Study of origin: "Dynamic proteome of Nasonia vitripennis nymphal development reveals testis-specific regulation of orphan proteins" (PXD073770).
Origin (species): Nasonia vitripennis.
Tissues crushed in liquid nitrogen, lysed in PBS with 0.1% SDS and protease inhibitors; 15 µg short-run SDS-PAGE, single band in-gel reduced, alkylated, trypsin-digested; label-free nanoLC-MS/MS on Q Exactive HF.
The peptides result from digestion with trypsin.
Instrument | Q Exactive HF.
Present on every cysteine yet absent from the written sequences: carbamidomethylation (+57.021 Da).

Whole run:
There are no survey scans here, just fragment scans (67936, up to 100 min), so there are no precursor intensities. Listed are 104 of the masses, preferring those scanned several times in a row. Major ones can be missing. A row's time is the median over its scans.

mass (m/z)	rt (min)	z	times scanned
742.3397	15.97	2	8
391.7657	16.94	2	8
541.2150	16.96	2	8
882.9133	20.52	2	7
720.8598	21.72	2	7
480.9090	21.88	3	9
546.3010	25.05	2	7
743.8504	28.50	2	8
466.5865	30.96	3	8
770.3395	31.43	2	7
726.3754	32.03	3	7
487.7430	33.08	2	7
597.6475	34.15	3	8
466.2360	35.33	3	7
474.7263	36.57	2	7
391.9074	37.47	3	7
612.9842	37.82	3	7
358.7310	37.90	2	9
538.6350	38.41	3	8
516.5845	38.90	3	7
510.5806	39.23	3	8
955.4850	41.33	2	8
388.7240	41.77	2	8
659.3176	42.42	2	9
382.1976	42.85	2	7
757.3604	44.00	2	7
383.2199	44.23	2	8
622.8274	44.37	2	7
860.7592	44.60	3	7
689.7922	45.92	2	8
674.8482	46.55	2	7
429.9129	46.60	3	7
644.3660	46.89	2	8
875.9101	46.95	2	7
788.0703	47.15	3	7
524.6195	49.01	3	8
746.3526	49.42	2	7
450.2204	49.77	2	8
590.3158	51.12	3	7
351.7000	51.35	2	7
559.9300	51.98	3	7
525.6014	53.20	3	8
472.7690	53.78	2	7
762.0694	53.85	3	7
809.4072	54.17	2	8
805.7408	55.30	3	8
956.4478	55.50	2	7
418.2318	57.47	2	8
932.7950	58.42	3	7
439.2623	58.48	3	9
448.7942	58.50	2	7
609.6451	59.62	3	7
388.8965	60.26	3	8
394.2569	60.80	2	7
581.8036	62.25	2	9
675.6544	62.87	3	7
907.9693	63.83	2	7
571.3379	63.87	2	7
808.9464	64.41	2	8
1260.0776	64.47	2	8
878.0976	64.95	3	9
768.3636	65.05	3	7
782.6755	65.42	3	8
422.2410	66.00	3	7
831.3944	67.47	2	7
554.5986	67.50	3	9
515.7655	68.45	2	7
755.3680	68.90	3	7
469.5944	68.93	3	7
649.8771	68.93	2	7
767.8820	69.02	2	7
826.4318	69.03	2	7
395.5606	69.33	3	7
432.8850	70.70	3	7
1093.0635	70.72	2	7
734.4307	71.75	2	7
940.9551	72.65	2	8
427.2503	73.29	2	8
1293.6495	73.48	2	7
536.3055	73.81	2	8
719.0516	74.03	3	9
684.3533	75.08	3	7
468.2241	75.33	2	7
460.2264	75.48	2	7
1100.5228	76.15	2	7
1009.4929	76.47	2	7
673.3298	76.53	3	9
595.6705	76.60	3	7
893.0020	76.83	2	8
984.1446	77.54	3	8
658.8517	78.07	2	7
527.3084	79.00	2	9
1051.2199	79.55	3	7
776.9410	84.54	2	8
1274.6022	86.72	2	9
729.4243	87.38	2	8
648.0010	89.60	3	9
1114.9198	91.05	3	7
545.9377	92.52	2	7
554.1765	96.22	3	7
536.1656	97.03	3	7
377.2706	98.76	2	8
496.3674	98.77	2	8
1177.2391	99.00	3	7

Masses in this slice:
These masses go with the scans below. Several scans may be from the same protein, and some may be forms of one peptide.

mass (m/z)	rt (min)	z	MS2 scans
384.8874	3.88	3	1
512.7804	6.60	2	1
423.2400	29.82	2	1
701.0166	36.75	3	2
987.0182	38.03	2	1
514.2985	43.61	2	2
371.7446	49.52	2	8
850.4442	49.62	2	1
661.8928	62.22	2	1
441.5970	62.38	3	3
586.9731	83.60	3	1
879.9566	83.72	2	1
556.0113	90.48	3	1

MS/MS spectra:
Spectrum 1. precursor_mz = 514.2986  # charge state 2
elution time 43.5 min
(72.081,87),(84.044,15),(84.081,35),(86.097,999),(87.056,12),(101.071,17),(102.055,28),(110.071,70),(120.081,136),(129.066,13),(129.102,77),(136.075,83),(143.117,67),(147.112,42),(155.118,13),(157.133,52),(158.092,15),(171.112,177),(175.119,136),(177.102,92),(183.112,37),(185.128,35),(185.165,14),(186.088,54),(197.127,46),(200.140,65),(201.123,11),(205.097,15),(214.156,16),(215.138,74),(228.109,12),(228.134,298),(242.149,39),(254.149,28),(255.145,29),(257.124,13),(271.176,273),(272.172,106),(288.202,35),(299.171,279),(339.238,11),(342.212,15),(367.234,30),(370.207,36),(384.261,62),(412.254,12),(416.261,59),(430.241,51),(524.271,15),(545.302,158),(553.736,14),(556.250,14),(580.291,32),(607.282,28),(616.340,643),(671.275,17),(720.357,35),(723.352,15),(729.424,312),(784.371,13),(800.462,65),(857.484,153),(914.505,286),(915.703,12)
Interpreted peaks: 175.119 y1 +R; 288.202 y2 +L; 416.261 y3 +Q; 545.302 y4 +E; 616.340 y5 +A; 729.424 y6 +I; 800.462 y7 +A; 857.484 y8 +G; 914.505 y9 +G; 171.112 b2 +LG; 228.134 b3 +G; 299.171 b4 +A; 412.254 b5 +I; 158.092 y1-NH3; 271.176 y2-NH3; 143.117 a2; 200.140 a3; 384.261 a5; 129.066 int. GA; 157.133 int. AI-CO; 185.128 int. AI; 186.088 int. GGA; 214.156 int. QL-CO; 242.149 int. QL; 84.044 imm. E-H2O; 86.097 imm. L/I; 101.071 imm. Q; 102.055 imm. E
Peptide call: LGGAIAEQLR
ID confidence: 99%
Other candidates: none close
From: Beta-ureidopropionase (100113520, A0A7M7G525)

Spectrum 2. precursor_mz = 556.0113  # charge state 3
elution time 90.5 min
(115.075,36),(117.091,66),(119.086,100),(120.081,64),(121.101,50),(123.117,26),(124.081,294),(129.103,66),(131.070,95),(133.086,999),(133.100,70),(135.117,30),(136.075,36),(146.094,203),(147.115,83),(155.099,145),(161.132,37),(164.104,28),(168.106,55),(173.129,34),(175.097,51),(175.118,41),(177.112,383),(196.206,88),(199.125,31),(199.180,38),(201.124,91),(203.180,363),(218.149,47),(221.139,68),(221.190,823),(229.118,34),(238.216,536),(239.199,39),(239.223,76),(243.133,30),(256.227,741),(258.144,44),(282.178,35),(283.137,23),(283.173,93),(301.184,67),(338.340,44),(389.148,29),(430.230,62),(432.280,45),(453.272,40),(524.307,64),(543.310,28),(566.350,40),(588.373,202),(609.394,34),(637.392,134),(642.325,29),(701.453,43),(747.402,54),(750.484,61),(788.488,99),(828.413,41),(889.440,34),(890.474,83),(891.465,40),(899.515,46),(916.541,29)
Interpreted peaks: 147.115 y1 +K; 218.149 y2 +A; 432.280 y4 +TI; 588.373 y6 +GV; 701.453 y7 +L; 788.488 y8 +S; 916.541 y9 +Q; 282.178 b3 +APL; 524.307 b5 +LE; 637.392 b6 +L; 750.484 b7 +I; 129.103 y1-H2O; 201.124 y2-NH3; 899.515 y9-NH3; 609.394 a6
Peptide call: APLLELIQSLGVTIAK
ID confidence: 90%
Other candidates: none close
From: Twinfilin (100123226, A0A7M7GCZ9)

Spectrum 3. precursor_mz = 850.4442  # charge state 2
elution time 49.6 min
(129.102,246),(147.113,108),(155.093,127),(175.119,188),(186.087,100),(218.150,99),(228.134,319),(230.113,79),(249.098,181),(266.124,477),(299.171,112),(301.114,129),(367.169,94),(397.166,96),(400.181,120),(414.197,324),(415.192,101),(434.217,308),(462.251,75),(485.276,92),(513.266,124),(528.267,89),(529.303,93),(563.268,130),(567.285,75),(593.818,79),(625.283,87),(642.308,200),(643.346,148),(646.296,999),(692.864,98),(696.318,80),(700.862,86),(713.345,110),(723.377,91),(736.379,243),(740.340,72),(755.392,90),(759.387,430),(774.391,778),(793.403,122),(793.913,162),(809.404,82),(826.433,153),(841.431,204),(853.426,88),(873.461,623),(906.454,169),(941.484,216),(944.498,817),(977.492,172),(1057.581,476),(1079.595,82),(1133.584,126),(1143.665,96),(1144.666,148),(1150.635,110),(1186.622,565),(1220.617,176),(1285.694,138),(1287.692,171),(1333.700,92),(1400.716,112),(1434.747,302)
Interpreted peaks: 147.113 y1 +K; 218.150 y2 +A; 563.268 y5 +TDE; 759.387 y7 +PV; 906.454 y8 +F; 977.492 y9 +A; 1133.584 y11 +GV; 1220.617 y12 +S; 1333.700 y13 +L; 1434.747 y14 +T; 266.124 b2 +HQ; 367.169 b3 +T; 567.285 b5 +LS; 723.377 b7 +GV; 941.484 b9 +AF; 129.102 y1-H2O; 249.098 b2-NH3; 841.431 prec-H2O++
Peptide call: HQTLSGVAFPVTDEAK
ID confidence: 90%
Other candidates: none close
From: Twinfilin (100123226, A0A7M7GCZ9)
Probably co-isolated: LNADVELAVKPDCVR, charge 2, m/z 849.95; its peaks: 175.119 y1; 228.134 b2; 299.171 b3; 414.197 b4; 434.217 y3; 513.266 b5; 642.308 b6; 646.296 y5; 755.392 b7; 774.391 y6; 826.433 b8; 873.461 y7; 944.498 y8; 1057.581 y9; 1186.622 y10; 1285.694 y11; 1400.716 y12

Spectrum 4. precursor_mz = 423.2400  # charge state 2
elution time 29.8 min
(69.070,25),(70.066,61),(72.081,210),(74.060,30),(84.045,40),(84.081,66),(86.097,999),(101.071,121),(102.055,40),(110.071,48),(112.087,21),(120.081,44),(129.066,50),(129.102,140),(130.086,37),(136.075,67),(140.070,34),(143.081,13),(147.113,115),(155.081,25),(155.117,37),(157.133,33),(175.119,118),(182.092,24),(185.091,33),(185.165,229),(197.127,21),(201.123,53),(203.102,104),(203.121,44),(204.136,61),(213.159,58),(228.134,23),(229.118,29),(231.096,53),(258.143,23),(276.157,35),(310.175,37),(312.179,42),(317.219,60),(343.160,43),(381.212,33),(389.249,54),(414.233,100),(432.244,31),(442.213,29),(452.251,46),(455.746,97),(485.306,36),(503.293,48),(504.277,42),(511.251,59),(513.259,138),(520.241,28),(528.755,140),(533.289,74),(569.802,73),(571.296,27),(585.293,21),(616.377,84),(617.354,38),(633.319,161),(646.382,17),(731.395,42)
Interpreted peaks: 147.113 y1 +K; 204.136 y2 +G; 317.219 y3 +L; 432.244 y4 +D; 533.289 y5 +T; 646.382 y6 +I; 414.233 b4; 129.102 y1-H2O; 130.086 y1-NH3; 258.143 y5-H2O++; 182.092 b2-H2O; 511.251 b5-H2O; 101.071 a1; 74.060 imm. T; 84.045 imm. Q-NH3; 84.081 imm. K-NH3; 86.097 imm. L/I
Peptide call: QAITDLGK
ID confidence: 99%
Other candidates: none close
From: Twinfilin (100123226, A0A7M7GCZ9)

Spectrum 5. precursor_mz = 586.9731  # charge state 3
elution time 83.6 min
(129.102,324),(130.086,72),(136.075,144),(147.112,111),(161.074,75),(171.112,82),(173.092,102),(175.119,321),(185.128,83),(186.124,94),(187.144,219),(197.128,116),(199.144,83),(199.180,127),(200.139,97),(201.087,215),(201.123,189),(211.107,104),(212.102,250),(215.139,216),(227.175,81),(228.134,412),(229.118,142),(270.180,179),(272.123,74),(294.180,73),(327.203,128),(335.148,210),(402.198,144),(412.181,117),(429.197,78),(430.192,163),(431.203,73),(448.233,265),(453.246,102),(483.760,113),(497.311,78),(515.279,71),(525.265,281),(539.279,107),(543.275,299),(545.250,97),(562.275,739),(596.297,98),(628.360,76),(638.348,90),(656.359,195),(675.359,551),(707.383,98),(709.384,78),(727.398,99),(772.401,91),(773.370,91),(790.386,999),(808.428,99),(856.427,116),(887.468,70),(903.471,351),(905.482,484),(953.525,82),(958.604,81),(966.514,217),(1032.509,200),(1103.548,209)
Interpreted peaks: 175.119 y1 +R; 335.148 y2 +C; 448.233 y3 +L; 562.275 y4 +N; 675.359 y5 +L; 790.386 y6 +D; 903.471 y7 +I; 1032.509 y8 +E; 1103.548 y9 +A; 430.192 b5; 543.275 b6 +L; 656.359 b7 +I; 727.398 b8 +A; 431.203 y3-NH3; 545.250 y4-NH3; 412.181 b5-H2O; 525.265 b6-H2O; 638.348 b7-H2O; 709.384 b8-H2O; 402.198 a5; 515.279 a6; 628.360 a7; 173.092 int. AE-CO; 185.128 int. IA; 199.180 int. LI-CO; 200.139 int. LN-CO; 201.087 int. AE; 201.123 int. ID-CO; 227.175 int. LI; 228.134 int. LN; 229.118 int. ID; 270.180 int. GVL; 272.123 int. DGV; 429.197 int. AEID
Peptide call: TGDGVLIAEIDLNLCR
ID confidence: 99%
Other candidates: none close
From: Beta-ureidopropionase (100113520, A0A7M7G525)

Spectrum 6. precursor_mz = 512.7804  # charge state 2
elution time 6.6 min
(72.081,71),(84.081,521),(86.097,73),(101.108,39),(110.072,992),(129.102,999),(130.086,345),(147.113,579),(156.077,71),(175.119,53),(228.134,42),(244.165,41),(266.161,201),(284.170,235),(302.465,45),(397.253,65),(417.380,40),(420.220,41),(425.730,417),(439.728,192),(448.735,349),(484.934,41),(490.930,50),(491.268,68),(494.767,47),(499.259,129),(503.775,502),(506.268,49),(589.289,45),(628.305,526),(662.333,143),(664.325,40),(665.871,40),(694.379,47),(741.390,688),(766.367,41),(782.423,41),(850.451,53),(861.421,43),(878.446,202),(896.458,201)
Interpreted peaks: 147.113 y1 +K; 284.170 y2 +H; 397.253 y3 +I; 228.134 b2 +VQ; 499.259 b4 +RD; 628.305 b5 +E; 741.390 b6 +I; 878.446 b7 +H; 439.728 b7++; 129.102 y1-H2O; 130.086 y1-NH3; 266.161 y2-H2O; 861.421 b7-NH3; 850.451 a7; 503.775 prec-H2O++; 72.081 imm. V; 84.081 imm. K-NH3; 86.097 imm. L/I; 101.108 imm. K; 110.072 imm. H
Peptide call: VQRDEIHK
ID confidence: 98%
Other candidates: none close
From: Beta-ureidopropionase (100113520, A0A7M7G525)

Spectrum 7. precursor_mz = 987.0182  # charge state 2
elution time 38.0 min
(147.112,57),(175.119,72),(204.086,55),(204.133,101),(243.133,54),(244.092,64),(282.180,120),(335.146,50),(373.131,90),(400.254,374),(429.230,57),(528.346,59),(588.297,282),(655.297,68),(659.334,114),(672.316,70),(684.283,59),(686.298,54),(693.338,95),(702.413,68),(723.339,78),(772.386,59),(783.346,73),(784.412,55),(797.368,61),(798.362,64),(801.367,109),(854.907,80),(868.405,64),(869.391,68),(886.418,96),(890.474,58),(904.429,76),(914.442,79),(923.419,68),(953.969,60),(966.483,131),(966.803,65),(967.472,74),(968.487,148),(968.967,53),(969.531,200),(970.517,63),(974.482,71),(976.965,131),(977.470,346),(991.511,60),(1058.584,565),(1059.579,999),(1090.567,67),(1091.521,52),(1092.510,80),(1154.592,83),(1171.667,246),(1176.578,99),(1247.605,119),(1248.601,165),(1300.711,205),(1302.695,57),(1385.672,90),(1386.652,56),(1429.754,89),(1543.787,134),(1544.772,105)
Interpreted peaks: 147.112 y1 +K; 204.133 y2 +G; 400.254 y4 +PV; 528.346 y5 +K; 702.413 y7 +SS; 1058.584 y11; 1171.667 y12 +L; 1300.711 y13 +E; 1429.754 y14 +E; 1543.787 y15 +N; 429.230 b4; 672.316 b6 +NE; 801.367 b7 +E; 914.442 b8 +L; 969.531 y10-H2O; 970.517 y10-NH3; 282.180 b3-H2O; 655.297 b6-NH3; 783.346 b7-H2O; 967.472 b9-H2O; 588.297 int. PSTSSK; 1059.579 y11 isotope
Peptide call: VSIENEELAPSTSSKPVGK selected as M+1
ID confidence: 99%
Other candidates: none close
From: Twinfilin (100123226, A0A7M7GCZ9)

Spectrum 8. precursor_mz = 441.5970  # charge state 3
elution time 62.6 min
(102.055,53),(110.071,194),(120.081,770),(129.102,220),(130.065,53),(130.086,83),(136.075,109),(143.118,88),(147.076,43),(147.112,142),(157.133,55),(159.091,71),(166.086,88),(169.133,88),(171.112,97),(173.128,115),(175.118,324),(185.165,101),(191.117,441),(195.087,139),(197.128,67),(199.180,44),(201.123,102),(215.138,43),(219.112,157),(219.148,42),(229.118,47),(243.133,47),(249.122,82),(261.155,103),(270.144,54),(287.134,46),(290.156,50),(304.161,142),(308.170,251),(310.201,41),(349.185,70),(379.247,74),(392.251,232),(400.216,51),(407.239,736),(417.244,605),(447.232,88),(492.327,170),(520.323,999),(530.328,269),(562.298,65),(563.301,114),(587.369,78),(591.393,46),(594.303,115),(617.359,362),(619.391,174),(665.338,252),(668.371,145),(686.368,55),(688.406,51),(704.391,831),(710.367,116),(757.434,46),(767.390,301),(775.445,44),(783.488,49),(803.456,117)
Interpreted peaks: 175.118 y1 +R; 304.161 y2 +E; 417.244 y3 +L; 530.328 y4 +I; 617.359 y5 +S; 704.391 y6 +S; 803.456 y7 +V; 195.087 b2 +HG; 308.170 b3 +I; 407.239 b4 +V; 520.323 b5 +I; 619.391 b6 +V; 310.201 b6++; 287.134 y2-NH3; 400.216 y3-NH3; 688.406 b7-H2O; 775.445 b8-H2O; 379.247 a4; 492.327 a5; 591.393 a6; 143.118 int. GI-CO; 171.112 int. GI; 173.128 int. SI-CO; 201.123 int. SI; 215.138 int. LE-CO; 243.133 int. LE; 102.055 imm. E; 110.071 imm. H
Peptide call: HGIVIVSSILER
ID confidence: 99%
Other candidates: none close
From: Beta-ureidopropionase (100113520, A0A7M7G525)

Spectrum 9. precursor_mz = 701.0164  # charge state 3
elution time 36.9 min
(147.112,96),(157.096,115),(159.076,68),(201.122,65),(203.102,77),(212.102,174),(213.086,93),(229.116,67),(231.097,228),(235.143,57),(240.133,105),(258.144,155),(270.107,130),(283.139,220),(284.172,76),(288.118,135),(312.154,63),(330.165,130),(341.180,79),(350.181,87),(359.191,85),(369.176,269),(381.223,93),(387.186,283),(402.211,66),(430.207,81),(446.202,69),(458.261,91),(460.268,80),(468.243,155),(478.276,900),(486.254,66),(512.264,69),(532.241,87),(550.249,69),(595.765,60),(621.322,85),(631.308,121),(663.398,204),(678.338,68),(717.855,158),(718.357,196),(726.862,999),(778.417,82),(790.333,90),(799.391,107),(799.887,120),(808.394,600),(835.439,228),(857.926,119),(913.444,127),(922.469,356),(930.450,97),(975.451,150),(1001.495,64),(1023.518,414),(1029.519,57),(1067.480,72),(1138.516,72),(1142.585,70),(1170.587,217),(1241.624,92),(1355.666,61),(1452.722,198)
Interpreted peaks: 147.112 y1 +K; 284.172 y2 +H; 381.223 y3 +P; 478.276 y4 +P; 663.398 y6 +GK; 778.417 y7 +D; 835.439 y8 +G; 922.469 y9 +S; 1023.518 y10 +T; 512.264 y10++; 1170.587 y11 +F; 1241.624 y12 +A; 1355.666 y13 +N; 678.338 y13++; 1452.722 y14 +P; 726.862 y14++; 808.394 y15++ +Y; 857.926 y16++ +V; 157.096 b2 +VG; 258.144 b3 +T; 387.186 b4 +E; 486.254 b5 +V; 460.268 y4-H2O; 717.855 y14-H2O++; 718.357 y14-NH3++; 799.391 y15-H2O++; 799.887 y15-NH3++; 240.133 b3-H2O; 369.176 b4-H2O; 468.243 b5-H2O; 631.308 b6-H2O; 913.444 b9-H2O; 359.191 a4; 458.261 a5; 159.076 int. GT; 201.122 int. EV-CO; 203.102 int. TE-CO; 212.102 int. PN; 213.086 int. TE-H2O; 229.116 int. EV; 231.097 int. TE; 270.107 int. GTE-H2O; 283.139 int. PNA; 288.118 int. GTE; 312.154 int. TEV-H2O; 330.165 int. TEV; 430.207 int. PNAF; 446.202 int. YPNA
Peptide call: VGTEVYPNAFTSGDGKPPHK
ID confidence: 99%
Other candidates: none close
From: Beta-ureidopropionase (100113520, A0A7M7G525)

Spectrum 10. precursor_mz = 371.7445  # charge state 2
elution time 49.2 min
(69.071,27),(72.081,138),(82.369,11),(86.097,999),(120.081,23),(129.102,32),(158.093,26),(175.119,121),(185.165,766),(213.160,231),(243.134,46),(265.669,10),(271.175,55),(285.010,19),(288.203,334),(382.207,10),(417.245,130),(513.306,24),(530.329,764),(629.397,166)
Interpreted peaks: nothing assigned
Peptide call: unidentified

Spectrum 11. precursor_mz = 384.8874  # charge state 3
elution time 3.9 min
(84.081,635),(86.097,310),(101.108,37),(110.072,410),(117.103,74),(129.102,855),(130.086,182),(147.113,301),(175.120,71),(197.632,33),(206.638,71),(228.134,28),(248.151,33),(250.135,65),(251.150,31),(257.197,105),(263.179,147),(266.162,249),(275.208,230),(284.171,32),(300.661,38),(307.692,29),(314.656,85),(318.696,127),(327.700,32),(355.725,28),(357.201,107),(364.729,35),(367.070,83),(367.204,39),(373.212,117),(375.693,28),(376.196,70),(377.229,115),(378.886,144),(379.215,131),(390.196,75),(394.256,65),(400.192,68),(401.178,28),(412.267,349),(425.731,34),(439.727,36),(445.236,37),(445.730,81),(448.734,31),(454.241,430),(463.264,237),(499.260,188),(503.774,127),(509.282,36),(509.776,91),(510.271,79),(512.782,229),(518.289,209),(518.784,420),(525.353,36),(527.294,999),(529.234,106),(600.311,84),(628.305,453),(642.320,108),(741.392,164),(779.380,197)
Relative to scan 6, the neutral mass is about 128.09 Da heavier. Shared peaks include scan 6's b2, b4, b5, b6, b7++ and y1. Shifted by that mass: that scan's y2 to 412.267 (y3 here), y3 to 525.353 (y4 here).
Interpreted peaks: 147.113 y1 +K; 275.208 y2 +K; 412.267 y3 +H; 206.638 y3++; 525.353 y4 +I; 263.179 y4++; 327.700 y5++ +E; 463.264 y7++ +RD; 527.294 y8++ +Q; 228.134 b2 +VQ; 499.260 b4 +RD; 250.135 b4++; 628.305 b5 +E; 314.656 b5++; 741.392 b6 +I; 439.727 b7++ +H; 503.774 b8++ +K; 129.102 y1-H2O; 130.086 y1-NH3; 257.197 y2-H2O; 394.256 y3-H2O; 318.696 y5-H2O++; 518.289 y8-H2O++; 518.784 y8-NH3++; 600.311 a5; 378.886 prec-H2O+++; 379.215 prec-NH3+++; 251.150 int. IH; 266.162 int. HK; 400.192 int. QRD; 401.178 int. RDE; 529.234 int. QRDE; 84.081 imm. K-NH3; 86.097 imm. L/I; 101.108 imm. K; 110.072 imm. H
Peptide call: VQRDEIHKK
ID confidence: 99%
Other candidates: none close
From: Beta-ureidopropionase (100113520, A0A7M7G525)

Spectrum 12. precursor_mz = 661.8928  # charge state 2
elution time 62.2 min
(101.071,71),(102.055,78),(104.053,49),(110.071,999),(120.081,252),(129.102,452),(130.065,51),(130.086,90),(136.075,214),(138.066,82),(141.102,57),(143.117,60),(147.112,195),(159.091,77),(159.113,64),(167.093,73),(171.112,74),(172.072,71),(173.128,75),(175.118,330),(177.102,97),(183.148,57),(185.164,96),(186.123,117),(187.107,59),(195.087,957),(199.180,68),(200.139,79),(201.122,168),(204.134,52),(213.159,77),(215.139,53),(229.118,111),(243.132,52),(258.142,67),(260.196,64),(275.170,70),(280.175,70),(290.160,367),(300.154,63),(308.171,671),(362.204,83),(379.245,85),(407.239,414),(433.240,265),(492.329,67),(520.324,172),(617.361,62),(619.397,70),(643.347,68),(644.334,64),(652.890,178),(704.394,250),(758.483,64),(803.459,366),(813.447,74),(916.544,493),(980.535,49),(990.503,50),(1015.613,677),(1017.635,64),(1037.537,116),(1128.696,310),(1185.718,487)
The same neutral mass as scan 8, at another charge and at about the same time. Shared peaks include scan 8's b3, b4, b5, b6, y1, y5, y6 and y7.
Interpreted peaks: 175.118 y1 +R; 617.361 y5; 704.394 y6 +S; 803.459 y7 +V; 916.544 y8 +I; 1015.613 y9 +V; 1128.696 y10 +I; 1185.718 y11 +G; 195.087 b2 +HG; 308.171 b3 +I; 407.239 b4 +V; 520.324 b5 +I; 619.397 b6 +V; 290.160 b3-H2O; 167.093 a2; 280.175 a3; 379.245 a4; 492.329 a5; 652.890 prec-H2O++; 143.117 int. GI-CO; 159.113 int. VS-CO; 171.112 int. GI; 173.128 int. SI-CO; 185.164 int. IV-CO; 187.107 int. VS; 201.122 int. SI; 213.159 int. IV; 215.139 int. LE-CO; 243.132 int. LE; 102.055 imm. E; 110.071 imm. H
Peptide call: HGIVIVSSILER
ID confidence: 99%
Other candidates: none close
From: Beta-ureidopropionase (100113520, A0A7M7G525)

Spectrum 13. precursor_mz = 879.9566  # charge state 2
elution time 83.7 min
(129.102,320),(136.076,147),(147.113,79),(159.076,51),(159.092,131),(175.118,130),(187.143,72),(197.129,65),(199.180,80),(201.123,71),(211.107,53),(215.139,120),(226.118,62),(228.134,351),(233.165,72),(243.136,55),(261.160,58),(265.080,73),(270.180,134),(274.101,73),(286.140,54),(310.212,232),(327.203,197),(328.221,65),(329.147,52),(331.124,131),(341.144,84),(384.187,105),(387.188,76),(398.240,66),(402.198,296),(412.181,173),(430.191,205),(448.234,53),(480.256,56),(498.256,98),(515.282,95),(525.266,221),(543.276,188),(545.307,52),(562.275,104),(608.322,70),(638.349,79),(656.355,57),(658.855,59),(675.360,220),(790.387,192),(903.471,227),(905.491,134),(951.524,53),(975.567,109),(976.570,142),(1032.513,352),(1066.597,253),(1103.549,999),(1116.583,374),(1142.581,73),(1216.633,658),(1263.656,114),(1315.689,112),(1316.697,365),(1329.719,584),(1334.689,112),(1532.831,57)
Same neutral mass as scan 5, in a different charge state and at about the same time. The peaks in common include scan 5's y1, y3, y4, y5, y6, y7, y8 and y9.
Interpreted peaks: 175.118 y1 +R; 448.234 y3 +LC; 562.275 y4 +N; 675.360 y5 +L; 790.387 y6 +D; 903.471 y7 +I; 1032.513 y8 +E; 1103.549 y9 +A; 1216.633 y10 +I; 1329.719 y11 +L; 159.076 b2 +TG; 274.101 b3 +D; 331.124 b4 +G; 430.191 b5 +V; 543.276 b6 +L; 656.355 b7 +I; 412.181 b5-H2O; 525.266 b6-H2O; 638.349 b7-H2O; 402.198 a5; 515.282 a6; 270.180 int. GVL; 329.147 int. GDGV
Peptide call: TGDGVLIAEIDLNLCR
ID confidence: 99%
Other candidates: none close
From: Beta-ureidopropionase (100113520, A0A7M7G525)
Probably co-isolated: VQVVAFPNPTVQWFK, charge 2, m/z 880.48; its peaks: 147.113 y1; 228.134 b2; 327.203 b3; 480.256 y3; 608.322 y4; 905.491 y7; 1116.583 y9; 1263.656 y10; 1334.689 y11; 1532.831 y13

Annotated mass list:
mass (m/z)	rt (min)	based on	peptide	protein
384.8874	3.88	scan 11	VQRDEIHKK	Beta-ureidopropionase (A0A7M7G525)
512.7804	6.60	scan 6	VQRDEIHK	Beta-ureidopropionase (A0A7M7G525)
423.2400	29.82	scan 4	QAITDLGK	Twinfilin (A0A7M7GCZ9)
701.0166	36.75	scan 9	VGTEVYPNAFTSGDGKPPHK	Beta-ureidopropionase (A0A7M7G525)
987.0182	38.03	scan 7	VSIENEELAPSTSSKPVGK selected as M+1	Twinfilin (A0A7M7GCZ9)
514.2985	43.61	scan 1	LGGAIAEQLR	Beta-ureidopropionase (A0A7M7G525)
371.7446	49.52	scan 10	unassigned	-
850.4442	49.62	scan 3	HQTLSGVAFPVTDEAK	Twinfilin (A0A7M7GCZ9)
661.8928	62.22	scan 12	HGIVIVSSILER	Beta-ureidopropionase (A0A7M7G525)
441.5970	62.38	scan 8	HGIVIVSSILER	Beta-ureidopropionase (A0A7M7G525)
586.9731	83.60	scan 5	TGDGVLIAEIDLNLCR	Beta-ureidopropionase (A0A7M7G525)
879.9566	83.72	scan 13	TGDGVLIAEIDLNLCR	Beta-ureidopropionase (A0A7M7G525)
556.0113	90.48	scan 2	APLLELIQSLGVTIAK	Twinfilin (A0A7M7GCZ9)

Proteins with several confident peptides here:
- Scans 1, 5, 6, 8, 9, 11, 12 and 13: 6 peptides of Beta-ureidopropionase (100113520, A0A7M7G525). These scans cover residues 52-61, 85-93, 152-163, 283-302 and 327-342 of its 378 residues.
- Scans 2, 3, 4 and 7: 4 peptides of Twinfilin (100123226, A0A7M7GCZ9). These scans cover residues 30-48, 173-196 and 278-293 of its 348 residues.